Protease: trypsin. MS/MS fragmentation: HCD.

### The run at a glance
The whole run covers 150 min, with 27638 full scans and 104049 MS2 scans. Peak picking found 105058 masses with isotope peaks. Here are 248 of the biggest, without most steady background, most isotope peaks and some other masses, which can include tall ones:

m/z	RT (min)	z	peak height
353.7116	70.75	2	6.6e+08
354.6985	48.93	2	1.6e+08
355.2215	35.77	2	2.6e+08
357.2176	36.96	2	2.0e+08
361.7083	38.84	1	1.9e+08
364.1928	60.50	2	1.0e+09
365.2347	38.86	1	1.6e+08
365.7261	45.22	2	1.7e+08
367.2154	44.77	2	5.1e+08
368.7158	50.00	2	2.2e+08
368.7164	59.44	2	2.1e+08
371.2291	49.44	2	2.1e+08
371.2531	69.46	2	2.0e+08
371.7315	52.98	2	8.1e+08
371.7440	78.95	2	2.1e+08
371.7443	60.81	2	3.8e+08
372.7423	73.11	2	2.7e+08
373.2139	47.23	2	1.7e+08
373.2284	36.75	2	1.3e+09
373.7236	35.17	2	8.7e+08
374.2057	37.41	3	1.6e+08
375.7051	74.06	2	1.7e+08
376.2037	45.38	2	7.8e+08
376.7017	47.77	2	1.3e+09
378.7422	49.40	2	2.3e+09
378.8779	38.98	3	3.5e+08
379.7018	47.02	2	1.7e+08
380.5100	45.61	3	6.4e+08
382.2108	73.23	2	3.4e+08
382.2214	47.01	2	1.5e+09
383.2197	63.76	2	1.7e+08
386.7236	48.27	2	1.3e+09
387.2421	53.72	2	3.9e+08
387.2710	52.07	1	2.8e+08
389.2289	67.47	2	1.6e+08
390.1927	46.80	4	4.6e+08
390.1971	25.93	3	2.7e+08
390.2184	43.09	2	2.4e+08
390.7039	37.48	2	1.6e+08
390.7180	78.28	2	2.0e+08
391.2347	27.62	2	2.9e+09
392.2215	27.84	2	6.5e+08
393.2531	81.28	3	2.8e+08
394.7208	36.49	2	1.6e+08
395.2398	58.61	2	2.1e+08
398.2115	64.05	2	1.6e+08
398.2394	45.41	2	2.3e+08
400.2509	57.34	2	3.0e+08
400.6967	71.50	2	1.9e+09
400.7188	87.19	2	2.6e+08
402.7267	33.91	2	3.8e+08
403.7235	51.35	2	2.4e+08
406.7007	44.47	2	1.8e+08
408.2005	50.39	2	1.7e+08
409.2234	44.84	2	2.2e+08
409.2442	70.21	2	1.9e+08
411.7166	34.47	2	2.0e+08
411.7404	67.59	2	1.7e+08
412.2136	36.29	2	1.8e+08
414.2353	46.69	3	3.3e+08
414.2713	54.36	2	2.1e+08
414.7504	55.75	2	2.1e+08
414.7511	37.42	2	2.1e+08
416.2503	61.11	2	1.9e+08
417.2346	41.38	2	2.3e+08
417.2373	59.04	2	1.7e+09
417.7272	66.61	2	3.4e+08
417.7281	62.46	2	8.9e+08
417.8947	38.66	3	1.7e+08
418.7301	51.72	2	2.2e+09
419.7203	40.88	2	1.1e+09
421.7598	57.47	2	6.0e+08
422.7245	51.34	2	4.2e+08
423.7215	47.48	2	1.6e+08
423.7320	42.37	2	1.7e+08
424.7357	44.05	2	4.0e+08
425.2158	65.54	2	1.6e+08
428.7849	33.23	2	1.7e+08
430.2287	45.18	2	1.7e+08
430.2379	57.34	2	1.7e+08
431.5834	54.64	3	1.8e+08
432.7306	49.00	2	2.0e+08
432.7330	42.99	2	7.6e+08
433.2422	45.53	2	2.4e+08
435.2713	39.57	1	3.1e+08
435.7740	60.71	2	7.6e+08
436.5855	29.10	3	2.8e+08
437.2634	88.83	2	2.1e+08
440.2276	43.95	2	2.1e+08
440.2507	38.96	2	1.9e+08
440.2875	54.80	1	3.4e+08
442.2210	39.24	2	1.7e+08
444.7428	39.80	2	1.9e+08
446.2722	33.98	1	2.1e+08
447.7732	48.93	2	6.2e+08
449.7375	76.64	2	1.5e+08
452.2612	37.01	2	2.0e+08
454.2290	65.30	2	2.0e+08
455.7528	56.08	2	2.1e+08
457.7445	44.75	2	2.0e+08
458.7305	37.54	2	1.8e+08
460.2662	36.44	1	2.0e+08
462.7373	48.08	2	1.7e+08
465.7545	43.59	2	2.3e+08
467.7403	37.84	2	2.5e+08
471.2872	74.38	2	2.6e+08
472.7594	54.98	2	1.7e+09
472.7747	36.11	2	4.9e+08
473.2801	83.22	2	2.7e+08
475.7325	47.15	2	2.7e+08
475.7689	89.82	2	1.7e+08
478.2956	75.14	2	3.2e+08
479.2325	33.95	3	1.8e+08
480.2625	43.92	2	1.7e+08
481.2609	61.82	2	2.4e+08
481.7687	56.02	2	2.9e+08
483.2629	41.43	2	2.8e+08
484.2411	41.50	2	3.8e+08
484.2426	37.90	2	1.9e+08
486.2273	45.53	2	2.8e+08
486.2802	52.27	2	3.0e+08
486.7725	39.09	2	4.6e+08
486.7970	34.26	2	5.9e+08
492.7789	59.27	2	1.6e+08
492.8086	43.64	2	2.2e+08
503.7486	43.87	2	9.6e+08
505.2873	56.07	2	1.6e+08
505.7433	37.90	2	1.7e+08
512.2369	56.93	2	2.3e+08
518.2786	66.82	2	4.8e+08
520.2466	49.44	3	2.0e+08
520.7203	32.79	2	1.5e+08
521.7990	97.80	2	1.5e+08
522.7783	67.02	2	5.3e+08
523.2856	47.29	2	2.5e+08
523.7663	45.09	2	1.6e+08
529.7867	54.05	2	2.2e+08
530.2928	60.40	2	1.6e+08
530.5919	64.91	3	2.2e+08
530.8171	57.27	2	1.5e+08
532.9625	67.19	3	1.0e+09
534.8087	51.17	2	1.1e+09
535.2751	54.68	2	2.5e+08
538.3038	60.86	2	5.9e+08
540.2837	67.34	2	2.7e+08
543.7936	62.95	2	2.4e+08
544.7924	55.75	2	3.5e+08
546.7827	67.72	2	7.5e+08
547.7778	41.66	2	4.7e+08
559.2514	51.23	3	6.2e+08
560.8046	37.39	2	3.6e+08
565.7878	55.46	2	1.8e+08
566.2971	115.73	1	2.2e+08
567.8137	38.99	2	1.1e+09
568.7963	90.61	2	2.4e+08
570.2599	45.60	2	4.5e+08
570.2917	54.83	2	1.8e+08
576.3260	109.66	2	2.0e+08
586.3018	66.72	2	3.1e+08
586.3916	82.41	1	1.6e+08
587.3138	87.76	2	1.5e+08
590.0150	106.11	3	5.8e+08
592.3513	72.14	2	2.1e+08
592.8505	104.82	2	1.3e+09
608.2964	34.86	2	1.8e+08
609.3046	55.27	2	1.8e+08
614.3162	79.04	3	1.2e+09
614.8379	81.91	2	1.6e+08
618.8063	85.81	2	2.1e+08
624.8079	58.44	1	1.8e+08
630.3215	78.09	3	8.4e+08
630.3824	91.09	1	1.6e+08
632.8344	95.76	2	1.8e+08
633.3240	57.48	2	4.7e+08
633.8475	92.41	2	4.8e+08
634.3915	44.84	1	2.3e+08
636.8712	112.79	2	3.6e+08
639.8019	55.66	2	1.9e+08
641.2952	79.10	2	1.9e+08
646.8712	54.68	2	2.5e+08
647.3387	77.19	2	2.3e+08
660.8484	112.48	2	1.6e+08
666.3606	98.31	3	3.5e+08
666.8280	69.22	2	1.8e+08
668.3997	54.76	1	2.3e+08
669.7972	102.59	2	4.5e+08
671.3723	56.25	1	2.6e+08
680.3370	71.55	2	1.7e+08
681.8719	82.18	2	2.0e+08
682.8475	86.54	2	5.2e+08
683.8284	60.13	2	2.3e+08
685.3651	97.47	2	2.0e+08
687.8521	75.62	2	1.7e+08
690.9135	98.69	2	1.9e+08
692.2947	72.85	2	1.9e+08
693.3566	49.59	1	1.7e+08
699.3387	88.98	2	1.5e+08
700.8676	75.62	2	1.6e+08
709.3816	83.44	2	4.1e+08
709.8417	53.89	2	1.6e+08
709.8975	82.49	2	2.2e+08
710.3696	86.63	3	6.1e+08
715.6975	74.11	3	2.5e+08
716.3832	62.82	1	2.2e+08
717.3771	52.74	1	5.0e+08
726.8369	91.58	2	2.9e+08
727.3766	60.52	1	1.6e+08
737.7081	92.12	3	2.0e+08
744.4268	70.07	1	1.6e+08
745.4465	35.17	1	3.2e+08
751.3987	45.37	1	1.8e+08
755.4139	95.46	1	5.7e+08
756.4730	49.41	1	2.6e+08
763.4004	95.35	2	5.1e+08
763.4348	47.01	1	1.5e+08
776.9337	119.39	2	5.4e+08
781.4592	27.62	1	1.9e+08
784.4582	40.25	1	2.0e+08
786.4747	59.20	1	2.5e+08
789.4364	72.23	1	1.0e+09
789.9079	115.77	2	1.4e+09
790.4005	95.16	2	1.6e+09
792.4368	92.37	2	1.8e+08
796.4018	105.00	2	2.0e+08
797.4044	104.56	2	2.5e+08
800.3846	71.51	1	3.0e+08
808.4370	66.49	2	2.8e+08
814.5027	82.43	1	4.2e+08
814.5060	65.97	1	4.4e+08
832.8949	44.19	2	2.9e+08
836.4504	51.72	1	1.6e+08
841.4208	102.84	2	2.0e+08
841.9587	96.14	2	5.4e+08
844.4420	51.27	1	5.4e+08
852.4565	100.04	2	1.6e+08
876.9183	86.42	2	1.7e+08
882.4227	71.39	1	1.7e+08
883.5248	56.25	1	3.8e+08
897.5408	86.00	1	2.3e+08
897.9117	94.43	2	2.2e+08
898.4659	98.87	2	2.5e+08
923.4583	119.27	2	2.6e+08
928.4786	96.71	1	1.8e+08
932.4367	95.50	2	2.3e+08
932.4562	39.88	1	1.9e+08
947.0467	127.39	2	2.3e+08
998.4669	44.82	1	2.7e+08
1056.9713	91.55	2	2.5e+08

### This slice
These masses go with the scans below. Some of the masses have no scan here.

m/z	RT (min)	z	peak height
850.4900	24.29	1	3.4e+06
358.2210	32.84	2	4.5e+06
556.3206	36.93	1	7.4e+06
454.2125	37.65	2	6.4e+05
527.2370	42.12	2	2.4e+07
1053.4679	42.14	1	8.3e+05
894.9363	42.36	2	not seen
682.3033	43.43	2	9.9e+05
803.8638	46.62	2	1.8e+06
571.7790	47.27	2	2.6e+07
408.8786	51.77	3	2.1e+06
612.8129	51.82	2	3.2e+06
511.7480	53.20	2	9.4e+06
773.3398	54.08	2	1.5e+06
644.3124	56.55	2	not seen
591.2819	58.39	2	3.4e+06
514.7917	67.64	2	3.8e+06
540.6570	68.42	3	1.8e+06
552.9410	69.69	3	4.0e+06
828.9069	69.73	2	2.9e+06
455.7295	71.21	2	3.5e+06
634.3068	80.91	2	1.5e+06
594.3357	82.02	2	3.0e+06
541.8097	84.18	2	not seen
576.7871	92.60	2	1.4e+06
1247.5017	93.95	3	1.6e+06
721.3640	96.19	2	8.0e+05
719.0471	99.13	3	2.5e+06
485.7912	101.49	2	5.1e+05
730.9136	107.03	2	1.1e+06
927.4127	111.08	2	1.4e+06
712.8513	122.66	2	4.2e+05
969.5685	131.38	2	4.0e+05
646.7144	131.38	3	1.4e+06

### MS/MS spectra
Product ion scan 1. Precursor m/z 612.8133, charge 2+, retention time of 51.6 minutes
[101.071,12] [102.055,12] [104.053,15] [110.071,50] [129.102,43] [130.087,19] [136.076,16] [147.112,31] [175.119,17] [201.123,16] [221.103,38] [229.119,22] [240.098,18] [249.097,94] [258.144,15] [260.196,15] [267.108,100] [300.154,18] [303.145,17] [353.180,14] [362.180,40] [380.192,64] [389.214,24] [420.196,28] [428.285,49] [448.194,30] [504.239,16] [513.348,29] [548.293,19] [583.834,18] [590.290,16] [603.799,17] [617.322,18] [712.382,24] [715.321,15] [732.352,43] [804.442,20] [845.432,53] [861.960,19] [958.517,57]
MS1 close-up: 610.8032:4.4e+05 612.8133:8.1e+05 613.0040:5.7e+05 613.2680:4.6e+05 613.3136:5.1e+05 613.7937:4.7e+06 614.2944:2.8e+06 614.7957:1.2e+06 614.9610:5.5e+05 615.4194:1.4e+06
Ranked matches:
1. EHLIDIDNQK | 0.99
Interpreted peaks:
| m/z | ion |
|---|---|
| 267.108 | b2 |
| 249.097 | b2-H2O |
| 380.192 | b3 |
| 958.517 | y8 |
| 845.432 | y7 |
| 110.071 | imm(H) |
| 129.102 | y1-H2O |
| 732.352 | y6 |
| 362.180 | b3-H2O |
| 147.112 | y1 |
| 389.214 | y3 |
| 229.119 | internal ID |
| 548.293 | y9++ |
| 130.087 | y1-NH3 |
| 617.322 | y5 |
| 590.290 | b5-H2O |
| 504.239 | y4 |
| 201.123 | internal ID-CO |
| 258.144 | y2-NH3 |
| 715.321 | y6-NH3 |
| 102.055 | a1 |
| 101.071 | imm(Q) |

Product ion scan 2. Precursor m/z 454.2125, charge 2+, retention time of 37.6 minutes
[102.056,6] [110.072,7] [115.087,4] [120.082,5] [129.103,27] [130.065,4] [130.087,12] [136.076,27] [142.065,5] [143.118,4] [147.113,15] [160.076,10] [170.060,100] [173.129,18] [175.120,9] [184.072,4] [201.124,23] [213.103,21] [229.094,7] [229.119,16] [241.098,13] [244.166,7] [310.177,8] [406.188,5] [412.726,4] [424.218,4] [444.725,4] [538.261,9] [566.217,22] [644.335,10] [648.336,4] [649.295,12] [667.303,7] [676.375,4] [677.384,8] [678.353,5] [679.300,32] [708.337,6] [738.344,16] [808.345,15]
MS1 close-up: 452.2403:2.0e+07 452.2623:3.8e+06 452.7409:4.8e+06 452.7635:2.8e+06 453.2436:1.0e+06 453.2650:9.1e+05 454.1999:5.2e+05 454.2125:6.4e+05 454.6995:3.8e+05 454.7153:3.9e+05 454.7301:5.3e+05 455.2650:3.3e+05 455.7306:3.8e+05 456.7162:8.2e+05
Ranked matches:
1. VEIC[Carbamidomethyl]C[Carbamidomethyl]AR | 0.99
Interpreted peaks:
| m/z | ion |
|---|---|
| 679.300 | y5 |
| 201.124 | a2 |
| 566.217 | y4 |
| 229.119 | b2 |
| 808.345 | y6 |
| 175.120 | y1 |
| 102.056 | imm(E) |
| 406.188 | y3 |

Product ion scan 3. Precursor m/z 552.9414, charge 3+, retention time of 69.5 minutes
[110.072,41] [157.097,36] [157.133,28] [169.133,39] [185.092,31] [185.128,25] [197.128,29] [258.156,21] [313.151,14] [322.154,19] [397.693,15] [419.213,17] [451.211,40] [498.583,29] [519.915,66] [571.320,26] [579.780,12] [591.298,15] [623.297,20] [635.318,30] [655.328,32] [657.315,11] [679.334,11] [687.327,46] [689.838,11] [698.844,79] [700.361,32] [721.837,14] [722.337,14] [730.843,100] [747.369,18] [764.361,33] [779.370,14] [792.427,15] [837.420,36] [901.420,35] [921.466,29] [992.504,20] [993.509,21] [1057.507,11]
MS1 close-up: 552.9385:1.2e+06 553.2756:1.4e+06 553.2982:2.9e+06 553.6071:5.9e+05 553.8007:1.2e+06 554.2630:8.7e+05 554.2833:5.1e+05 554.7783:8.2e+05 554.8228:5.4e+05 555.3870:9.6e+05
Ranked matches:
1. VPSGASTGVHEALEM[Oxidation]R | 0.99
Interpreted peaks:
| m/z | ion |
|---|---|
| 730.843 | y14++ |
| 698.844 | y14-CH4SO++ |
| 519.915 | y15+++ |
| 687.327 | y13++ |
| 110.072 | imm(H) |
| 451.211 | y7++ |
| 169.133 | a2 |
| 157.097 | internal GV |
| 837.420 | y7-CH4SO |
| 901.420 | y7 |
| 764.361 | y6 |
| 655.328 | y13-CH4SO++ |
| 700.361 | y6-CH4SO |
| 185.092 | internal PS |
| 635.318 | y5 |
| 197.128 | b2 |
| 157.133 | internal AL-CO |
| 571.320 | y5-CH4SO |
| 185.128 | internal AL |
| 258.156 | y2-CH4SO |
| 993.509 | y9-CH4SO |
| 623.297 | y11++ |
| 322.154 | y2 |
| 747.369 | y15-CH4SO++ |
| 419.213 | y7-CH4SO++ |
| 591.298 | y11-CH4SO++ |
| 722.337 | y14-NH3++ |
| 779.370 | y15++ |
| 721.837 | y14-H2O++ |
| 313.151 | internal PSGA |
| 579.780 | y10++ |
| 1057.507 | y9 |
| 657.315 | b8 |

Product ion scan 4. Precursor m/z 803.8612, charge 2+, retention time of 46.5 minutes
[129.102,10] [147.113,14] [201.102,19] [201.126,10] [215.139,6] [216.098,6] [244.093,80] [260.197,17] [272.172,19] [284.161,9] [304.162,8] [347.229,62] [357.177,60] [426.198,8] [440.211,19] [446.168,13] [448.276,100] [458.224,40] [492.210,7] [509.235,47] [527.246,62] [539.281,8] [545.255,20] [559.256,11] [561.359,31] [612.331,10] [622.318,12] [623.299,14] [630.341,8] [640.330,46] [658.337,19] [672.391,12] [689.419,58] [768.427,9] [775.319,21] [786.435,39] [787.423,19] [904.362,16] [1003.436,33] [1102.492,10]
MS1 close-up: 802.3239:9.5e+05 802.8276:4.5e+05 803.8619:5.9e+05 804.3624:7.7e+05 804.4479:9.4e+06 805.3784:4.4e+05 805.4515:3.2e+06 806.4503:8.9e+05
Ranked matches:
1. TSTNTVVEGPDSDER | 0.90
Interpreted peaks:
| m/z | ion |
|---|---|
| 1003.436 | y9 |
| 775.319 | y7 |
| 904.362 | y8 |
| 1102.492 | y10 |
| 304.162 | y2 |

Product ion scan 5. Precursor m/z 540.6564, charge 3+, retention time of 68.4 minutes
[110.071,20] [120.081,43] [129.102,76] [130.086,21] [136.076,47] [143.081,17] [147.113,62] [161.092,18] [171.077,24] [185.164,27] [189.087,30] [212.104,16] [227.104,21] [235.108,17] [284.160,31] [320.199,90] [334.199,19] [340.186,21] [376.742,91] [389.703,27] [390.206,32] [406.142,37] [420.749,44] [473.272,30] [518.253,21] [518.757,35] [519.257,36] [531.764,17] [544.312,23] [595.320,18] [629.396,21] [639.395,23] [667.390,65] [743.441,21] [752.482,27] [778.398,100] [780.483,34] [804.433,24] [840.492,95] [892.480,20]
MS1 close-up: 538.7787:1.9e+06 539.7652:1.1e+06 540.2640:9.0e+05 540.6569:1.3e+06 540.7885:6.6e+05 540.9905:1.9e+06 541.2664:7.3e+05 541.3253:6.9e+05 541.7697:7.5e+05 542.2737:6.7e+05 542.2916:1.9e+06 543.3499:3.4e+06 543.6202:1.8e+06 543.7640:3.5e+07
Ranked matches:
1. RKPDGILPNGLNVVK | 0.90
Interpreted peaks:
| m/z | ion |
|---|---|
| 840.492 | y8 |
| 129.102 | y1-H2O |
| 667.390 | b6 |
| 147.113 | y1 |
| 420.749 | y8++ |
| 780.483 | b7 |
| 752.482 | a7 |
| 639.395 | a6 |
| 130.086 | y1-NH3 |
| 629.396 | y6 |
| 743.441 | y7 |
| 334.199 | b6++ |
| 595.320 | internal PNGLNV |

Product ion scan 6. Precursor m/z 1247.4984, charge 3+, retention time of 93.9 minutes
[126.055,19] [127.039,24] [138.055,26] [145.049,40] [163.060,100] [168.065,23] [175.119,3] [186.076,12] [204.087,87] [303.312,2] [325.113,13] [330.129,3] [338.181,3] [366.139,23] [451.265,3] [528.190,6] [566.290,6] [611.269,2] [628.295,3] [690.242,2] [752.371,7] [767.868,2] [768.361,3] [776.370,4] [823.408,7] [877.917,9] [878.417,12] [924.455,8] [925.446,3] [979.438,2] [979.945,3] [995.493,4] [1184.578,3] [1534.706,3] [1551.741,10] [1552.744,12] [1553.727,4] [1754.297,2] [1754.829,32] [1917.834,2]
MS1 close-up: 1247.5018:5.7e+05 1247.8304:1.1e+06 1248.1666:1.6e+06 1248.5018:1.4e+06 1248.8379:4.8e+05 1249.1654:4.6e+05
Ranked matches:
1. VDDLN[Glycan:HexNAc2Hex11]ATAWDLYR | 0.90
Interpreted peaks:
| m/z | ion |
|---|---|
| 204.087 | HexNAc oxonium |
| 1754.829 | Y1 |
| 138.055 | HexNAc fragment oxonium |
| 366.139 | HexHexNAc oxonium |
| 168.065 | HexNAc-2H2O oxonium |
| 878.417 | Y1++ 13C |
| 186.076 | HexNAc-H2O oxonium |
| 1552.744 | Y0 13C |
| 1551.741 | Y0 |
| 877.917 | Y1++ |
| 924.455 | y7 |
| 752.371 | y5 |
| 823.408 | y6 |
| 566.290 | y4 |
| 528.190 | Hex2HexNAc oxonium |
| 995.493 | y8 |
| 776.370 | Y0++ |
| 451.265 | y3 |
| 330.129 | b3 |
| 338.181 | y2 |
| 175.119 | y1 |
| 628.295 | b6 |
| 611.269 | b6-NH3 |

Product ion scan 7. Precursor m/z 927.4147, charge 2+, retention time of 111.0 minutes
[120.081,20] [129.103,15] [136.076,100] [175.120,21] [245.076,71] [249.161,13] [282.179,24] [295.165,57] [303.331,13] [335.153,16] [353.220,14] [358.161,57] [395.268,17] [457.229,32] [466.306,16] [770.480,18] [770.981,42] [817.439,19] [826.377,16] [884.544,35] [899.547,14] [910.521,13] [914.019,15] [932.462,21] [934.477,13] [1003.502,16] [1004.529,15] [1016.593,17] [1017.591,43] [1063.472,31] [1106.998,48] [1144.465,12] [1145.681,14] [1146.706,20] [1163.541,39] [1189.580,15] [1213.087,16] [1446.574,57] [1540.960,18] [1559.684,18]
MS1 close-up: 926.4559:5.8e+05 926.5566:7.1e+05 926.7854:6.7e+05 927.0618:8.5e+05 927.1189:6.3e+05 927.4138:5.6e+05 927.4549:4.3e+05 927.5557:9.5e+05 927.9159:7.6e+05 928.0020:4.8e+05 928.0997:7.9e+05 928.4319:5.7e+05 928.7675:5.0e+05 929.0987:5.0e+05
Ranked matches:
1. STNGDTHLGGEDFDIYL | 0.60
Interpreted peaks:
| m/z | ion |
|---|---|
| 136.076 | imm(Y) |
| 295.165 | y2 |
| 1446.574 | b14 |
| 120.081 | imm(F) |
| 1559.684 | b15 |
| 826.377 | b8 |

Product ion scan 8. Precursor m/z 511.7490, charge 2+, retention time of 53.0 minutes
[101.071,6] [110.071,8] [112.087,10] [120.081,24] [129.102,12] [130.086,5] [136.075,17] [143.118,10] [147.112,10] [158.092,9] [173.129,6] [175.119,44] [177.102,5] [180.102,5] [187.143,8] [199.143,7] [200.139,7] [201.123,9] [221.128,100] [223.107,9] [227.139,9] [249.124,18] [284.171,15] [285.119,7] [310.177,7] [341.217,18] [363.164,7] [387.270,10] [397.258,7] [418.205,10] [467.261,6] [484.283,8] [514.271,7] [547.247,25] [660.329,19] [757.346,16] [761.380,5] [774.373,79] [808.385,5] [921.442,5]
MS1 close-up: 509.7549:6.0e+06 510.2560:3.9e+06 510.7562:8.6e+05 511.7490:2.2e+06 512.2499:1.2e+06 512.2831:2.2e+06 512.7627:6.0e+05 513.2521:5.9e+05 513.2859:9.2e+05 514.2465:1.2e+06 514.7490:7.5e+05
Ranked matches:
1. TFNIENER | 0.99
Interpreted peaks:
| m/z | ion |
|---|---|
| 221.128 | a2 |
| 774.373 | y6 |
| 175.119 | y1 |
| 547.247 | y4 |
| 120.081 | imm(F) |
| 660.329 | y5 |
| 249.124 | b2 |
| 757.346 | y6-NH3 |
| 418.205 | y3 |
| 112.087 | imm(R-NH3) |
| 158.092 | y1-NH3 |
| 363.164 | b3 |
| 921.442 | y7 |

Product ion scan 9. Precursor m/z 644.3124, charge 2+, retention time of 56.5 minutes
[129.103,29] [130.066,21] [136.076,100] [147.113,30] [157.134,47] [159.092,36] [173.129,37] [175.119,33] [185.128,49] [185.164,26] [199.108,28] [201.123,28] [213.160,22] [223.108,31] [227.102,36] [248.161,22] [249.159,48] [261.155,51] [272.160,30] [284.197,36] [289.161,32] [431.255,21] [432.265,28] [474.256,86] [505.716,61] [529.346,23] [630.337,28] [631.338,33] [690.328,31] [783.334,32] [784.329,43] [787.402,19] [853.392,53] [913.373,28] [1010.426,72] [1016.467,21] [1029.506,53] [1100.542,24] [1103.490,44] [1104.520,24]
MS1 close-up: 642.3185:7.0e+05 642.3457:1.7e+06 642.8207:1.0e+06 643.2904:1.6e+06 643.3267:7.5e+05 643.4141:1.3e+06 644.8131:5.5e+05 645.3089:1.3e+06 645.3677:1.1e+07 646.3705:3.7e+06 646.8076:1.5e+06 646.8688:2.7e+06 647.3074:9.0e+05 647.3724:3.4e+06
Ranked matches:
1. LASC[Carbamidomethyl]PDSWVPR | 0.65
Interpreted peaks:
| m/z | ion |
|---|---|
| 185.128 | b2 |
| 157.134 | a2 |
| 1103.490 | y9 |
| 159.092 | imm(W) |
| 175.119 | y1 |
| 272.160 | b3 |

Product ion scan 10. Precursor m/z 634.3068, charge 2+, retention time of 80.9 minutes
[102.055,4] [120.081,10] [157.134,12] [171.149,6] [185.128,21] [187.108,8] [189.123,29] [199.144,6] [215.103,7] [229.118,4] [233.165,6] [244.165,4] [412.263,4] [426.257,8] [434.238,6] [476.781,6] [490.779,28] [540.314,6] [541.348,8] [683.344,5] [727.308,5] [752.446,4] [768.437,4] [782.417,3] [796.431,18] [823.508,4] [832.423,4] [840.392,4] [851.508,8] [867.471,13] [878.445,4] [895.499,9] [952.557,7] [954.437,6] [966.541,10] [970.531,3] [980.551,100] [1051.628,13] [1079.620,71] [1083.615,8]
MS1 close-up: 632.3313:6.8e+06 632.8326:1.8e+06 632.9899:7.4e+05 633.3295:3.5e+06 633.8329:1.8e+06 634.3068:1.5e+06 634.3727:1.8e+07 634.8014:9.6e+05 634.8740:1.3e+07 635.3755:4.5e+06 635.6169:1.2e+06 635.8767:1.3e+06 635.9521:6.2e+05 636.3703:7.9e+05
Ranked matches:
1. DVVNIC[Carbamidomethyl]EGSFK | 0.90
Interpreted peaks:
| m/z | ion |
|---|---|
| 120.081 | imm(F) |
| 187.108 | a2 |
| 215.103 | b2 |
| 954.437 | y8 |
| 727.308 | y6 |
| 102.055 | imm(E) |
| 840.392 | y7 |

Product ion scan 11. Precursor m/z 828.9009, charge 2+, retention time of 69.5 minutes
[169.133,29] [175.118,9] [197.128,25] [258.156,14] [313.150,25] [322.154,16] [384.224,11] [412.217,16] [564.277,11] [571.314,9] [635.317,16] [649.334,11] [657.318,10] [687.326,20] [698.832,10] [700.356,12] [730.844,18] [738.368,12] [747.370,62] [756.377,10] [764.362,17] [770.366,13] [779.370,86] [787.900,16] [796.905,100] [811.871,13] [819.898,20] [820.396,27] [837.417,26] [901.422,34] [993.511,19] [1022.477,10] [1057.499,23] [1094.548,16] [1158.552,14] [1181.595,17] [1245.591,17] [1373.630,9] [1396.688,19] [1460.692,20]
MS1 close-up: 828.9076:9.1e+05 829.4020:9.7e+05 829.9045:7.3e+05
Same neutral mass as scan 3, at another charge and at about the same time. The peaks in common include that scan's y2, y5, y6, y7, y9, y13++, y14++ and y15++.
Ranked matches:
1. VPSGASTGVHEALEM[Oxidation]R | 0.99
Interpreted peaks:
| m/z | ion |
|---|---|
| 796.905 | precursor-CH4SO++ |
| 779.370 | y15++ |
| 747.370 | y15-CH4SO++ |
| 901.422 | y7 |
| 169.133 | a2 |
| 820.396 | precursor-NH3++ |
| 837.417 | y7-CH4SO |
| 197.128 | b2 |
| 313.150 | internal PSGA |
| 1057.499 | y9 |
| 819.898 | precursor-H2O++ |
| 687.326 | y13++ |
| 1460.692 | y14 |
| 1396.688 | y14-CH4SO |
| 993.511 | y9-CH4SO |
| 730.844 | y14++ |
| 1181.595 | y11-CH4SO |
| 1245.591 | y11 |
| 764.362 | y6 |
| 322.154 | y2 |
| 412.217 | b5 |
| 635.317 | y5 |
| 1158.552 | y10 |
| 258.156 | y2-CH4SO |
| 770.366 | y15-H2O++ |
| 738.368 | b9-H2O |
| 700.356 | y6-CH4SO |
| 384.224 | a5 |
| 564.277 | y4 |
| 657.318 | b8 |
| 756.377 | b9 |
| 1022.477 | b11 |
| 175.118 | y1 |
| 1373.630 | y13 |

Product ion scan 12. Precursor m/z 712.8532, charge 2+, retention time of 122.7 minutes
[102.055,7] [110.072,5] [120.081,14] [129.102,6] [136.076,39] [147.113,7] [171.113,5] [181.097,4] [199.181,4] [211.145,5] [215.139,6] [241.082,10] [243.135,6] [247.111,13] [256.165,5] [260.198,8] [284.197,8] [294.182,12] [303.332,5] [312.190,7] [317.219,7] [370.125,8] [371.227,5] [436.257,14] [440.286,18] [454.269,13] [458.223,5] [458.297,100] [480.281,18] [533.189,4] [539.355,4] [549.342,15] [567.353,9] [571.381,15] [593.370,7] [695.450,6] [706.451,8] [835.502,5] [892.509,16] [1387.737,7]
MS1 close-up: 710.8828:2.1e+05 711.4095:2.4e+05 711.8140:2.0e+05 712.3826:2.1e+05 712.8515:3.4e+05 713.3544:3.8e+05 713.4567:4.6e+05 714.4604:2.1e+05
Ranked matches:
1. [Gln->pyro-Glu]-QEEYGELIYGLK | 0.99
Interpreted peaks:
| m/z | ion |
|---|---|
| 136.076 | imm(Y) |
| 480.281 | y4 |
| 892.509 | y8 |
| 241.082 | b2 |
| 260.198 | y2 |
| 370.125 | b3 |
| 706.451 | y6 |
| 147.113 | y1 |
| 102.055 | imm(E) |
| 593.370 | y5 |
| 317.219 | y3 |
| 129.102 | y1-H2O |
| 835.502 | y7 |
| 533.189 | b4 |

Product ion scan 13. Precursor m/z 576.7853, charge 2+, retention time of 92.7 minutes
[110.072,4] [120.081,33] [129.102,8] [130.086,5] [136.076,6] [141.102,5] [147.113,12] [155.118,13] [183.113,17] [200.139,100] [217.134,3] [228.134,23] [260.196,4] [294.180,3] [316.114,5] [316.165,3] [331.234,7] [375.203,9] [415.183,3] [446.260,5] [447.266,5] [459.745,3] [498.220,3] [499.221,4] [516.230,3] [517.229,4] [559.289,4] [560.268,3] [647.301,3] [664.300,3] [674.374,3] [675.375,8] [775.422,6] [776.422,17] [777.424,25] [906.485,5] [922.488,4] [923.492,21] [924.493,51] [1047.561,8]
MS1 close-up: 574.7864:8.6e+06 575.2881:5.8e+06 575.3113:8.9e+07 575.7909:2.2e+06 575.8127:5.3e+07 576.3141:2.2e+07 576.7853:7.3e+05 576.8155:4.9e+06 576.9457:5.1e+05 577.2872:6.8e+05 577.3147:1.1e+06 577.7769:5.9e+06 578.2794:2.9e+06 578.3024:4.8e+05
Ranked matches:
1. YNFDDIPIR | 0.60
2. MNDM[Oxidation]LDRIK as its M+1 isotope | 0.10
More than one peptide fits the precursor and some of the fragments.
Interpreted peaks for the first candidate:
| m/z | ion |
|---|---|
| 120.081 | imm(F) |
| 136.076 | imm(Y) |

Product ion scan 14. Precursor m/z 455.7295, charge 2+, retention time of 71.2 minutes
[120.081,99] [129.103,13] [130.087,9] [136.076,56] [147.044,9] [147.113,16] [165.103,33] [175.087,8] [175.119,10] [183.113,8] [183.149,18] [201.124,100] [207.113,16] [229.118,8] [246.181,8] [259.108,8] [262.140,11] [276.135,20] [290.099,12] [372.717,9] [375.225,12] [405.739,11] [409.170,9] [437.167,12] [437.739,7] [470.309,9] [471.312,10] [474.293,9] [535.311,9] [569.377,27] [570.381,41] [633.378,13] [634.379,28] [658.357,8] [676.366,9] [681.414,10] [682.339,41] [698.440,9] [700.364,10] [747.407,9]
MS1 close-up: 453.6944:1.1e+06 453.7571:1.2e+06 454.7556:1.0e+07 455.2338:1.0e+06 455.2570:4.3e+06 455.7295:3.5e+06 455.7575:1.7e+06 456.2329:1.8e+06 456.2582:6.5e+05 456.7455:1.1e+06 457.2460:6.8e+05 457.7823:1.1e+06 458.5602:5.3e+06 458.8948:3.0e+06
Ranked matches:
1. DISSDFVK | 0.30
Interpreted peaks:
| m/z | ion |
|---|---|
| 201.124 | a2 |
| 120.081 | imm(F) |
| 682.339 | y6 |
| 147.113 | y1 |
| 129.103 | y1-H2O |
| 290.099 | internal SSD |
| 437.167 | internal SSDF |
| 130.087 | y1-NH3 |
| 246.181 | y2 |
| 229.118 | b2 |

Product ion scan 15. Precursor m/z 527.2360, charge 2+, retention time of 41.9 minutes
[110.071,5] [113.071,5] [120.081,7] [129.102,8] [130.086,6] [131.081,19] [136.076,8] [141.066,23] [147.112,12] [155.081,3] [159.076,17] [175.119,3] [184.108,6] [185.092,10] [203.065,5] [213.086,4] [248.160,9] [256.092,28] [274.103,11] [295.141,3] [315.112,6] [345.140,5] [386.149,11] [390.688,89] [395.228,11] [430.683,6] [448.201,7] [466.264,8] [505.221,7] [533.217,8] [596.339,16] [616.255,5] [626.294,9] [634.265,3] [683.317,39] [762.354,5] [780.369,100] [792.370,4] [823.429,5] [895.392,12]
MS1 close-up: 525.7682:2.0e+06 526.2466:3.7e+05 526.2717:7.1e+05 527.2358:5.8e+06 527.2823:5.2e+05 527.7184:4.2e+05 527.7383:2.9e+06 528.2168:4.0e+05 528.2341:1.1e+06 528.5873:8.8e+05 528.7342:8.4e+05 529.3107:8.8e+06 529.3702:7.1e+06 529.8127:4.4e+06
Ranked matches:
1. ASDPGC[Carbamidomethyl]AFTK | 0.99
Interpreted peaks:
| m/z | ion |
|---|---|
| 780.369 | y7 |
| 390.688 | y7++ |
| 683.317 | y6 |
| 256.092 | b3-H2O |
| 141.066 | b2-H2O |
| 131.081 | a2 |
| 159.076 | b2 |
| 147.112 | y1 |
| 895.392 | y8 |
| 274.103 | b3 |
| 395.228 | y3 |
| 386.149 | internal PGC[Carbamidomethyl]A |
| 185.092 | internal DP-CO |
| 626.294 | y5 |
| 248.160 | y2 |
| 533.217 | internal PGC[Carbamidomethyl]AF |
| 129.102 | y1-H2O |
| 466.264 | y4 |
| 120.081 | imm(F) |
| 448.201 | y8++ |
| 130.086 | y1-NH3 |
| 315.112 | internal PGC[Carbamidomethyl] |
| 203.065 | internal SD |
| 762.354 | y7-H2O |
| 213.086 | internal DP |
| 155.081 | internal PG |
| 634.265 | internal PGC[Carbamidomethyl]AFT |

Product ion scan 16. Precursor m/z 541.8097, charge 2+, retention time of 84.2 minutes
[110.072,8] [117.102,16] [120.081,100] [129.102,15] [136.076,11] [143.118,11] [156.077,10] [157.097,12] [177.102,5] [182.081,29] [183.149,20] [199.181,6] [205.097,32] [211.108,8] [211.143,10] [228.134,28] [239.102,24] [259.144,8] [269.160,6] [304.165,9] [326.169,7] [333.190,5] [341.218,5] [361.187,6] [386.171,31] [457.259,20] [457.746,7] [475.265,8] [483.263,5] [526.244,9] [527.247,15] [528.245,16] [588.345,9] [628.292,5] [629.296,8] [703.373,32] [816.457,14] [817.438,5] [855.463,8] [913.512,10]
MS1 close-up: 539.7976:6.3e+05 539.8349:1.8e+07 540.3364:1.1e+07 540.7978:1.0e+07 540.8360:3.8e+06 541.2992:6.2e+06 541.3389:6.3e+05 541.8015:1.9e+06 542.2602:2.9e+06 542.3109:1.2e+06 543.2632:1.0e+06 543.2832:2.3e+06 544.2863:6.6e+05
Ranked matches: unknown

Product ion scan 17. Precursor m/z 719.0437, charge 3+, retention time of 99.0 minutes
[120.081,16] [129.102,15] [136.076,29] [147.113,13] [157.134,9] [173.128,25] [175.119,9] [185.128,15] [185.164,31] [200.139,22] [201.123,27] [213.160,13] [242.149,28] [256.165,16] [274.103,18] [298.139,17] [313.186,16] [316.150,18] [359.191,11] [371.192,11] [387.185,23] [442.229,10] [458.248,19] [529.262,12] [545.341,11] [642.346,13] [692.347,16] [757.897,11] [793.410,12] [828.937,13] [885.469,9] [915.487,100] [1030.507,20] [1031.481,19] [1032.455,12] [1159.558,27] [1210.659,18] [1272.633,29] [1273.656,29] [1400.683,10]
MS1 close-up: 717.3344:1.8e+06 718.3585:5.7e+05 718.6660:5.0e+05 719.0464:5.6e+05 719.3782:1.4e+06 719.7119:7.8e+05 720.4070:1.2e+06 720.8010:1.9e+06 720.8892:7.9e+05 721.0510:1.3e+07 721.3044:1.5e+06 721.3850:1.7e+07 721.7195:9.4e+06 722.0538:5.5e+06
Ranked matches:
1. LSDALAALQIEDPSADELRK | 0.99
Interpreted peaks:
| m/z | ion |
|---|---|
| 915.487 | y8 |
| 1272.633 | y11 |
| 242.149 | internal LQ |
| 201.123 | b2 |
| 1159.558 | y10 |
| 173.128 | a2 |
| 387.185 | b4 |
| 200.139 | y3-NH3++ |
| 1030.507 | y9 |
| 458.248 | y8++ |
| 274.103 | internal SDA |
| 316.150 | b3 |
| 298.139 | b3-H2O |
| 313.186 | internal ALQ |
| 256.165 | internal ALA |
| 692.347 | y12-NH3++ |
| 185.128 | internal AL |
| 129.102 | y1-H2O |
| 147.113 | y1 |
| 642.346 | b7 |
| 371.192 | internal QIE |
| 545.341 | y4 |
| 359.191 | a4 |
| 1400.683 | y12 |
| 157.134 | internal AL-CO |

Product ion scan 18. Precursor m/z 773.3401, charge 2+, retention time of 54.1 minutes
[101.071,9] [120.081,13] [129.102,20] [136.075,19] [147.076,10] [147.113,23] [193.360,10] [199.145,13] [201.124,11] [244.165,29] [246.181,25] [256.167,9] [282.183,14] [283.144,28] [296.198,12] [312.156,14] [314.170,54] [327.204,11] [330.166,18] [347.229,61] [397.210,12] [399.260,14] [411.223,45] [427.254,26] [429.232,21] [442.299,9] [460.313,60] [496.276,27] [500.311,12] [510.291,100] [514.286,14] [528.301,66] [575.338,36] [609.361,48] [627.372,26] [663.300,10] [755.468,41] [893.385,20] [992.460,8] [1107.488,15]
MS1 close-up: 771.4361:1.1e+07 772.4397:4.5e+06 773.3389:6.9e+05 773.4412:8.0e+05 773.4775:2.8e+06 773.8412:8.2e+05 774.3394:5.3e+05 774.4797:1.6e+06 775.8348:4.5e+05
Ranked matches:
1. FYQDVTETNGEDK | 0.90
Interpreted peaks:
| m/z | ion |
|---|---|
| 283.144 | a2 |
| 147.113 | y1 |
| 129.102 | y1-H2O |
| 893.385 | y8 |
| 136.075 | imm(Y) |
| 1107.488 | y10 |
| 120.081 | imm(F) |
| 663.300 | y6 |
| 101.071 | imm(Q) |
| 992.460 | y9 |

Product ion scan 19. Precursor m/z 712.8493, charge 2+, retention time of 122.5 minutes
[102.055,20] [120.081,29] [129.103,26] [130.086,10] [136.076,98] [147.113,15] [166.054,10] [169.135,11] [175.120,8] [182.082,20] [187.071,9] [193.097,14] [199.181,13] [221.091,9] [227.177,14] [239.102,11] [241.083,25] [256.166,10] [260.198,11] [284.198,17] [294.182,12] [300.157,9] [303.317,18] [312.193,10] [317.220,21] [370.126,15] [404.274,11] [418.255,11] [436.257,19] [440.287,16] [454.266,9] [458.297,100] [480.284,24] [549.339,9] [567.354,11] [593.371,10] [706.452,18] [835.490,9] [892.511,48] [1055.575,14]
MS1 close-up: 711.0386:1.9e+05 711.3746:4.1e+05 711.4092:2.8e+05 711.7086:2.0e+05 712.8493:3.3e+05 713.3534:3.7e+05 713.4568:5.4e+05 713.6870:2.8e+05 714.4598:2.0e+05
The same precursor as scan 12 and at about the same time. Recurring here: that scan's y1, y2, y3, y4, y5, y6, y7 and y8.
Ranked matches:
1. [Gln->pyro-Glu]-QEEYGELIYGLK | 0.99
Interpreted peaks:
| m/z | ion |
|---|---|
| 136.076 | imm(Y) |
| 892.511 | y8 |
| 129.103 | y1-H2O |
| 241.083 | b2 |
| 480.284 | y4 |
| 317.220 | y3 |
| 102.055 | imm(E) |
| 706.452 | y6 |
| 147.113 | y1 |
| 370.126 | b3 |
| 1055.575 | y9 |
| 193.097 | internal YG-CO |
| 227.177 | internal LI |
| 199.181 | internal LI-CO |
| 418.255 | y7++ |
| 260.198 | y2 |
| 593.371 | y5 |
| 130.086 | y1-NH3 |
| 300.157 | internal GEL |
| 835.490 | y7 |
| 187.071 | internal GE |
| 221.091 | internal YG |

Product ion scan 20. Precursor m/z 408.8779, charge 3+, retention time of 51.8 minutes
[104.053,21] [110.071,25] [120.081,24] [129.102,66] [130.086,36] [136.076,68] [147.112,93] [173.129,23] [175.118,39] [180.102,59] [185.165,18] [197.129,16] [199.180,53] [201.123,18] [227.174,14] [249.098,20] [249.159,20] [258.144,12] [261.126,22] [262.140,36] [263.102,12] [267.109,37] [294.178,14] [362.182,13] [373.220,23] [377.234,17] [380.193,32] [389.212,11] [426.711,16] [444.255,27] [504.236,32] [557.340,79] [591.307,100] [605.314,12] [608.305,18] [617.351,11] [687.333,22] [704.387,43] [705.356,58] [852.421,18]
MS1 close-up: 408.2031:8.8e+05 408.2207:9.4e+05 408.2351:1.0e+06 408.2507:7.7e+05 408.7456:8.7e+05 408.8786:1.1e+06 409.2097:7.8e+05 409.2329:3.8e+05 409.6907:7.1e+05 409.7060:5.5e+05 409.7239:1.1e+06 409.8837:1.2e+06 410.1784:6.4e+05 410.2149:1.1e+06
Same neutral mass as scan 1, in a different charge state and at about the same time. The peaks in common include scan 1's b2, b3, y1, y3 and y4.
Ranked matches:
1. EHLIDIDNQK | 0.99
Interpreted peaks:
| m/z | ion |
|---|---|
| 147.112 | y1 |
| 129.102 | y1-H2O |
| 267.109 | b2 |
| 130.086 | y1-NH3 |
| 380.193 | b3 |
| 504.236 | y4 |
| 110.071 | imm(H) |
| 249.098 | b2-H2O |
| 608.305 | b5 |
| 362.182 | b3-H2O |
| 258.144 | y2-NH3 |
| 389.212 | y3 |

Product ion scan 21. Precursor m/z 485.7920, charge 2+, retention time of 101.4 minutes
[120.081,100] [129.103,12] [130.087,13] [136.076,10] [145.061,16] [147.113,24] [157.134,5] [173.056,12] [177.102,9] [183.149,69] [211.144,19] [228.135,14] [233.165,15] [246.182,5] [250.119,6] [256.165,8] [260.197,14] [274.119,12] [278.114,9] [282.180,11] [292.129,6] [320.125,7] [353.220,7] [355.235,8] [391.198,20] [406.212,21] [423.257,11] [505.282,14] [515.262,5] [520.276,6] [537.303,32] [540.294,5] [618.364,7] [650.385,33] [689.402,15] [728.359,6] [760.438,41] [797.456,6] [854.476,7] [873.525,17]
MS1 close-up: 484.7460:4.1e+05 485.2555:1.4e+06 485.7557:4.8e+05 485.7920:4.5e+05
Ranked matches:
1. PLAAIVC[Carbamidomethyl]VK | 0.99
Interpreted peaks:
| m/z | ion |
|---|---|
| 183.149 | a2 |
| 760.438 | y7 |
| 147.113 | y1 |
| 406.212 | y3 |
| 211.144 | b2 |
| 873.525 | y8 |
| 689.402 | y6 |
| 505.282 | y4 |
| 130.087 | y1-NH3 |
| 129.103 | y1-H2O |
| 282.180 | b3 |
| 256.165 | internal LAA |
| 355.235 | internal AAIV |
| 353.220 | b4 |
| 618.364 | y5 |
| 246.182 | y2 |

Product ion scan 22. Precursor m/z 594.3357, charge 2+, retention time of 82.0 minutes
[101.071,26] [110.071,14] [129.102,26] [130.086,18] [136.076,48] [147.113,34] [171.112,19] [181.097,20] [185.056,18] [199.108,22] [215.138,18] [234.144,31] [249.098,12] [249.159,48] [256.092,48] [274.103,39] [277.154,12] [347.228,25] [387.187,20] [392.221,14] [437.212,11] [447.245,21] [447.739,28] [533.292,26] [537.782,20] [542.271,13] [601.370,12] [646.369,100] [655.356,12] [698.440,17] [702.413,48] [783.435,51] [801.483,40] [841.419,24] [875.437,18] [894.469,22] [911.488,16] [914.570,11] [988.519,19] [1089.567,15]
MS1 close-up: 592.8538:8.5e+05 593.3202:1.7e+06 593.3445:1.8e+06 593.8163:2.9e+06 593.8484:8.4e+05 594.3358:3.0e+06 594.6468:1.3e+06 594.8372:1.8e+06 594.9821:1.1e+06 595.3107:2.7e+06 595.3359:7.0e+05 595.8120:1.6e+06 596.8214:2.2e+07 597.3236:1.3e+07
Ranked matches:
1. DSALVTAAQLAK | 0.90
Interpreted peaks:
| m/z | ion |
|---|---|
| 702.413 | y7 |
| 256.092 | b3-H2O |
| 801.483 | y8 |
| 274.103 | b3 |
| 147.113 | y1 |
| 129.102 | y1-H2O |
| 101.071 | imm(Q) |
| 387.187 | b4 |
| 130.086 | y1-NH3 |
| 185.056 | b2-H2O |
| 601.370 | y6 |
| 914.570 | y9 |

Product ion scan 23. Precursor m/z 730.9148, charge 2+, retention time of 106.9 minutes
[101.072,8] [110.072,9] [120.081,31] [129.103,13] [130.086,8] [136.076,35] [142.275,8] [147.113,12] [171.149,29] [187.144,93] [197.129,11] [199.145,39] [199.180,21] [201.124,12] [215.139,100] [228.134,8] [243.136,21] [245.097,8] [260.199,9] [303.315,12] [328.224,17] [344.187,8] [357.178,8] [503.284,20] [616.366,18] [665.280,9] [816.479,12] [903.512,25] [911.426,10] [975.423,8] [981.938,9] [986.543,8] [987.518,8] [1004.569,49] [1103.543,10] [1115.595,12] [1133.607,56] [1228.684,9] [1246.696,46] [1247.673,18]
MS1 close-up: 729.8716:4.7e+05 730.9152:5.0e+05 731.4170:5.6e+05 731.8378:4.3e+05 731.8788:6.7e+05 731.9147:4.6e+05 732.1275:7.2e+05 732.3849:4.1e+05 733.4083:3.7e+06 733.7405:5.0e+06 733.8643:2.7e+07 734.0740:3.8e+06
Ranked matches:
1. TLLETSSLINELK | 0.99
Interpreted peaks:
| m/z | ion |
|---|---|
| 215.139 | b2 |
| 187.144 | a2 |
| 1133.607 | y10 |
| 1004.569 | y9 |
| 1246.696 | y11 |
| 903.512 | y8 |
| 243.136 | internal LE |
| 503.284 | y4 |
| 616.366 | y5 |
| 328.224 | b3 |
| 129.103 | y1-H2O |
| 201.124 | internal SL |
| 816.479 | y7 |
| 147.113 | y1 |
| 1115.595 | y10-H2O |
| 197.129 | b2-H2O |
| 260.199 | y2 |
| 1228.684 | y11-H2O |
| 228.134 | internal IN |
| 987.518 | y9-NH3 |
| 986.543 | y9-H2O |
| 130.086 | y1-NH3 |
| 357.178 | internal INE |

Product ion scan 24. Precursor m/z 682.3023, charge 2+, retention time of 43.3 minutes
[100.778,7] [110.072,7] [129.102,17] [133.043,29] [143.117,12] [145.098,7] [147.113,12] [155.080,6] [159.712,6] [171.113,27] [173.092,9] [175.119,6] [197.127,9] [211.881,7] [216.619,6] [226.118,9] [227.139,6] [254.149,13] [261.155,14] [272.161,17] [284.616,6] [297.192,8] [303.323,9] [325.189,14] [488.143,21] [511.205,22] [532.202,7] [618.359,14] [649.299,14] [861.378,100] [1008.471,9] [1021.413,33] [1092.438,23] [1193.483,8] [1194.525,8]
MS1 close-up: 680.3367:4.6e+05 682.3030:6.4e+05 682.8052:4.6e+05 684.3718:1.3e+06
Ranked matches:
1. VATAC[Carbamidomethyl]PDC[Carbamidomethyl]DINK | 0.99
Interpreted peaks:
| m/z | ion |
|---|---|
| 861.378 | y7 |
| 1021.413 | y8 |
| 133.043 | imm(C(cam)) |
| 171.113 | b2 |
| 1092.438 | y9 |
| 511.205 | y8++ |
| 488.143 | internal PDC[Carbamidomethyl]D |
| 272.161 | b3 |
| 129.102 | y1-H2O |
| 261.155 | y2 |
| 325.189 | b4-H2O |
| 649.299 | y5 |
| 254.149 | b3-H2O |
| 147.113 | y1 |
| 143.117 | a2 |
| 173.092 | internal AT |
| 1193.483 | y10 |
| 145.098 | internal AT-CO |
| 155.080 | internal AT-H2O |

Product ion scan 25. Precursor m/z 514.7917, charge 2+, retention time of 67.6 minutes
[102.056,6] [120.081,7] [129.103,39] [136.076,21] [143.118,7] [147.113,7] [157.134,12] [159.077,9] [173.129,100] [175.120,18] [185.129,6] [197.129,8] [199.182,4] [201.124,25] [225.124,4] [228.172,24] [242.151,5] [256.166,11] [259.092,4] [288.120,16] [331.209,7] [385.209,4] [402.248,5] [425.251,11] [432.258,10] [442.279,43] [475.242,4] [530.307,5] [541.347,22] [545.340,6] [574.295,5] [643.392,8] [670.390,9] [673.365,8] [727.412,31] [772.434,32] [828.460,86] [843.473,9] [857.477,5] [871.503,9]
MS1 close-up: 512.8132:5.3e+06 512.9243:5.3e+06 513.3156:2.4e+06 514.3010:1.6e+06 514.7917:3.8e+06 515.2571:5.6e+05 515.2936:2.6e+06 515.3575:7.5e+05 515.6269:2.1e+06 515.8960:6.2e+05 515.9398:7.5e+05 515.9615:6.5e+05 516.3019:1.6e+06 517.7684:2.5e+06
Ranked matches:
1. SITGEVPGIR | 0.99
Interpreted peaks:
| m/z | ion |
|---|---|
| 173.129 | a2 |
| 828.460 | y8 |
| 442.279 | y4 |
| 727.412 | y7 |
| 201.124 | b2 |
| 541.347 | y5 |
| 175.120 | y1 |
| 288.120 | internal TGE |
| 425.251 | y4-NH3 |
| 670.390 | y6 |
| 159.077 | internal TG |
| 197.129 | internal VP |
| 102.056 | imm(E) |

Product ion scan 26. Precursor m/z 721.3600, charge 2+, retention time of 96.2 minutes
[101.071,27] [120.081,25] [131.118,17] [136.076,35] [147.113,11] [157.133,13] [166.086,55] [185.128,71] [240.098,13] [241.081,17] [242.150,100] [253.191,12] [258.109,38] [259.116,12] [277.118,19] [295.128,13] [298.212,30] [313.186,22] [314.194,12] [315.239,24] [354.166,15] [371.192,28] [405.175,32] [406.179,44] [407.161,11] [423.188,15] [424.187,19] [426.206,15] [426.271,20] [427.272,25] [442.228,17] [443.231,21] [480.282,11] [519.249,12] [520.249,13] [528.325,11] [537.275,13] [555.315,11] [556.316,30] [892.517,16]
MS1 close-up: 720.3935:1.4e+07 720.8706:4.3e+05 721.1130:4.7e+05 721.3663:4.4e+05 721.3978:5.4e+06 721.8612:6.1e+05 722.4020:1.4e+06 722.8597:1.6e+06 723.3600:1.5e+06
Against scan 12, this peptide measures about 17.01 Da heavier. Recurring here: that scan's y1, y4 and y8.
Ranked matches:
1. QEEYGELIYGLK | 0.90
Interpreted peaks:
| m/z | ion |
|---|---|
| 258.109 | b2 |
| 136.076 | imm(Y) |
| 101.071 | a1 |
| 241.081 | b2-NH3 |
| 892.517 | y8 |
| 240.098 | b2-H2O |
| 480.282 | y4 |
| 147.113 | y1 |

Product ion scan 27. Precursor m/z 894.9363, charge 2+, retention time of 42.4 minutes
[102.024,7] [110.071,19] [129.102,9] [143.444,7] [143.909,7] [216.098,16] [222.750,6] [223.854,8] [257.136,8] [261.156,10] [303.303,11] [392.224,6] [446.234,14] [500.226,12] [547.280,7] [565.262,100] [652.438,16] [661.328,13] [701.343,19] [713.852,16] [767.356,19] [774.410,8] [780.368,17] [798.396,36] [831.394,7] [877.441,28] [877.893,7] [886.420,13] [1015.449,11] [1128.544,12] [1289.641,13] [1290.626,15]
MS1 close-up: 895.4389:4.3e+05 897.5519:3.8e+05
Ranked matches:
1. SQFHSQSNVLNTANNK | 0.99
Interpreted peaks:
| m/z | ion |
|---|---|
| 110.071 | imm(H) |
| 216.098 | b2 |
| 713.852 | y13++ |
| 446.234 | y4 |
| 661.328 | y6 |
| 886.420 | precursor-NH3++ |
| 1289.641 | y12 |
| 500.226 | b4 |
| 1128.544 | b10 |
| 1015.449 | b9 |
| 261.156 | y2 |
| 129.102 | y1-H2O |
| 774.410 | y7 |
| 547.280 | y5 |

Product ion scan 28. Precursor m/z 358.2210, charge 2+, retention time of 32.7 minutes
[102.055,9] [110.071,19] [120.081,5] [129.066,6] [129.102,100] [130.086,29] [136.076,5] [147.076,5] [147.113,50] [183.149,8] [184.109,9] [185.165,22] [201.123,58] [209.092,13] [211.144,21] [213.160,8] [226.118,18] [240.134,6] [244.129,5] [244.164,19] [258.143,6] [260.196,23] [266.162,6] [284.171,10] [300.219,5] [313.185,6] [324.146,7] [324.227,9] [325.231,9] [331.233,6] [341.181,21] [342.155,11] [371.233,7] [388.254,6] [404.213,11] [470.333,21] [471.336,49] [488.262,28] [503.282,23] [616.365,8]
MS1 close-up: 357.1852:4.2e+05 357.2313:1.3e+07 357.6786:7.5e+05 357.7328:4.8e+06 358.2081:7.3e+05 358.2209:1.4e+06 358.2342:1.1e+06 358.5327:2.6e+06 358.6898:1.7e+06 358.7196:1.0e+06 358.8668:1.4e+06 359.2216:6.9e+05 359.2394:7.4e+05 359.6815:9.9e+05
Ranked matches:
1. VLVGAEK | 0.95
Interpreted peaks:
| m/z | ion |
|---|---|
| 129.102 | y1-H2O |
| 147.113 | y1 |
| 130.086 | y1-NH3 |
| 503.282 | y5 |
| 185.165 | a2 |
| 404.213 | y4 |
| 102.055 | imm(E) |
| 213.160 | b2 |
| 616.365 | y6 |
| 258.143 | y2-H2O |

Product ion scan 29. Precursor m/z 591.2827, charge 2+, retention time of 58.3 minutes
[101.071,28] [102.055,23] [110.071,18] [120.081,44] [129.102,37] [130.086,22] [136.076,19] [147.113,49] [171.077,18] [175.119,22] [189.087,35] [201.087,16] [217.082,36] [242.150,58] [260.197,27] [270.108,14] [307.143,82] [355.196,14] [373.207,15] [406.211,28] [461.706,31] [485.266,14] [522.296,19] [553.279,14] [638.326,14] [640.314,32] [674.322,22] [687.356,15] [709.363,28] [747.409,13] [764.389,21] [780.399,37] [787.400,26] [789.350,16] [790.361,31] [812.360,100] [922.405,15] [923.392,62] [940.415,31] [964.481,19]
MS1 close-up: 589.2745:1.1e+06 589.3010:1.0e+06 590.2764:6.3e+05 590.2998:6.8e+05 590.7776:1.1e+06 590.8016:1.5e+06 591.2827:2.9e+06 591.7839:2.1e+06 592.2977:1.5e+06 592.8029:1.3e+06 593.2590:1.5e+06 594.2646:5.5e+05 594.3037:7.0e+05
Ranked matches:
1. GAIQGDSFVC[Carbamidomethyl]K | 0.99
Interpreted peaks:
| m/z | ion |
|---|---|
| 812.360 | y7 |
| 307.143 | y2 |
| 923.392 | y8-NH3 |
| 242.150 | b3 |
| 147.113 | y1 |
| 120.081 | imm(F) |
| 129.102 | y1-H2O |
| 640.314 | y5 |
| 940.415 | y8 |
| 461.706 | y8-H2O++ |
| 406.211 | y3 |
| 101.071 | a2 |
| 130.086 | y1-NH3 |
| 922.405 | y8-H2O |
| 553.279 | y4 |

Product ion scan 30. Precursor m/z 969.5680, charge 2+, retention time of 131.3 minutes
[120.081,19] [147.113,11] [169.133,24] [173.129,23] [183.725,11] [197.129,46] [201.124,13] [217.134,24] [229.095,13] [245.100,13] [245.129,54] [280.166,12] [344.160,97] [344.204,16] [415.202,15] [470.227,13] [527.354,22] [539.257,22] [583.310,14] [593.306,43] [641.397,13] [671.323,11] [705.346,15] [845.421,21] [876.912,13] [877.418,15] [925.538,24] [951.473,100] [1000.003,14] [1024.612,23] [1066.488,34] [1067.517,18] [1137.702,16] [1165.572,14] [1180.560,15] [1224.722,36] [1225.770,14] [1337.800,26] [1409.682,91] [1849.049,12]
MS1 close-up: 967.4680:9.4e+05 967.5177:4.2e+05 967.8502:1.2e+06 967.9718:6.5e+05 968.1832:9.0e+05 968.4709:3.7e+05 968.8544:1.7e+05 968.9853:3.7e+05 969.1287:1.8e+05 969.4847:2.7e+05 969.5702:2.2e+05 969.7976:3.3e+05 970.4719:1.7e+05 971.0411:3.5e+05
Ranked matches:
1. VASETLISIVNAVNPVAIK | 0.90
Interpreted peaks:
| m/z | ion |
|---|---|
| 1224.722 | y12 |
| 1337.800 | y13 |
| 925.538 | y9 |
| 1024.612 | y10 |
| 527.354 | y5 |
| 1137.702 | y11 |
| 583.310 | b6-H2O |
| 641.397 | y6 |
| 470.227 | b5-H2O |
| 147.113 | y1 |

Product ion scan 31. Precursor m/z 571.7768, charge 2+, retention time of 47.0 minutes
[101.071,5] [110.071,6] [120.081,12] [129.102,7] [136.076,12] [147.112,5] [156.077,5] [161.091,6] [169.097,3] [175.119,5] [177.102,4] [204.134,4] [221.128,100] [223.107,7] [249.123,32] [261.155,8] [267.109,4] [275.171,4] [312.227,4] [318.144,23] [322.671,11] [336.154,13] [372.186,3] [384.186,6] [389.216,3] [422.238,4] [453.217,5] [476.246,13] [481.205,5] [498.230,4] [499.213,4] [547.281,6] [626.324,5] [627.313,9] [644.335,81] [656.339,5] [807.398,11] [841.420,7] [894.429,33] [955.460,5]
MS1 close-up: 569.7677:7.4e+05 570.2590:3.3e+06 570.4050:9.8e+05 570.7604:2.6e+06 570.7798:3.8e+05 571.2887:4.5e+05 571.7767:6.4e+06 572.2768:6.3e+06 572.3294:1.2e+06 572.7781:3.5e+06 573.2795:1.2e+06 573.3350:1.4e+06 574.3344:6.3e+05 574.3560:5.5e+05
Ranked matches:
1. TFSYPASQNK | 0.99
Interpreted peaks:
| m/z | ion |
|---|---|
| 221.128 | a2 |
| 644.335 | y6 |
| 894.429 | y8 |
| 249.123 | b2 |
| 318.144 | b3-H2O |
| 476.246 | y4 |
| 336.154 | b3 |
| 120.081 | imm(F) |
| 136.076 | imm(Y) |
| 322.671 | y6++ |
| 807.398 | y7 |
| 627.313 | y6-NH3 |
| 261.155 | y2 |
| 129.102 | y1-H2O |
| 384.186 | internal PASQ |
| 547.281 | y5 |
| 101.071 | imm(Q) |
| 147.112 | y1 |
| 481.205 | b4-H2O |
| 626.324 | y6-H2O |
| 499.213 | b4 |
| 498.230 | internal PASQN |
| 169.097 | internal PA |
| 389.216 | y3 |
| 372.186 | y3-NH3 |

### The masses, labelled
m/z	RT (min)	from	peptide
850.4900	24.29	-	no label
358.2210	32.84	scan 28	VLVGAEK
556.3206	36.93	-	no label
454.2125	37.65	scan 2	VEIC[Carbamidomethyl]C[Carbamidomethyl]AR
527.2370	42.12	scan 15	ASDPGC[Carbamidomethyl]AFTK
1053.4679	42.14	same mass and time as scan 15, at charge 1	ASDPGC[Carbamidomethyl]AFTK
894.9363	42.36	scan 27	SQFHSQSNVLNTANNK
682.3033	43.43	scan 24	VATAC[Carbamidomethyl]PDC[Carbamidomethyl]DINK
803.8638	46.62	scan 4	TSTNTVVEGPDSDER
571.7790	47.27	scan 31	TFSYPASQNK
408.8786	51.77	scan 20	EHLIDIDNQK
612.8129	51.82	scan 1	EHLIDIDNQK
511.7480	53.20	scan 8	TFNIENER
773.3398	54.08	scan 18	FYQDVTETNGEDK
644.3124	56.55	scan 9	LASC[Carbamidomethyl]PDSWVPR (uncertain)
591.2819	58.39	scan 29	GAIQGDSFVC[Carbamidomethyl]K
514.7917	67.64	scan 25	SITGEVPGIR
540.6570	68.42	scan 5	RKPDGILPNGLNVVK
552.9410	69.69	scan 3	VPSGASTGVHEALEM[Oxidation]R
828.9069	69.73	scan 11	VPSGASTGVHEALEM[Oxidation]R
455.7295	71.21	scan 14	DISSDFVK (only a guess)
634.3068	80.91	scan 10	DVVNIC[Carbamidomethyl]EGSFK
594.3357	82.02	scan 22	DSALVTAAQLAK
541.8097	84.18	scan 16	no label
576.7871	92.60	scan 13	YNFDDIPIR (uncertain)
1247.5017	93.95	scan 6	VDDLN[Glycan:HexNAc2Hex11]ATAWDLYR
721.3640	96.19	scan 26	QEEYGELIYGLK
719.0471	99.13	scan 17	LSDALAALQIEDPSADELRK
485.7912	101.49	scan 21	PLAAIVC[Carbamidomethyl]VK
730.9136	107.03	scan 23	TLLETSSLINELK
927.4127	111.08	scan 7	STNGDTHLGGEDFDIYL (uncertain)
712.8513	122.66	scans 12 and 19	[Gln->pyro-Glu]-QEEYGELIYGLK
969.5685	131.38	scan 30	VASETLISIVNAVNPVAIK
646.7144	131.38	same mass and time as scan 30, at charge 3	VASETLISIVNAVNPVAIK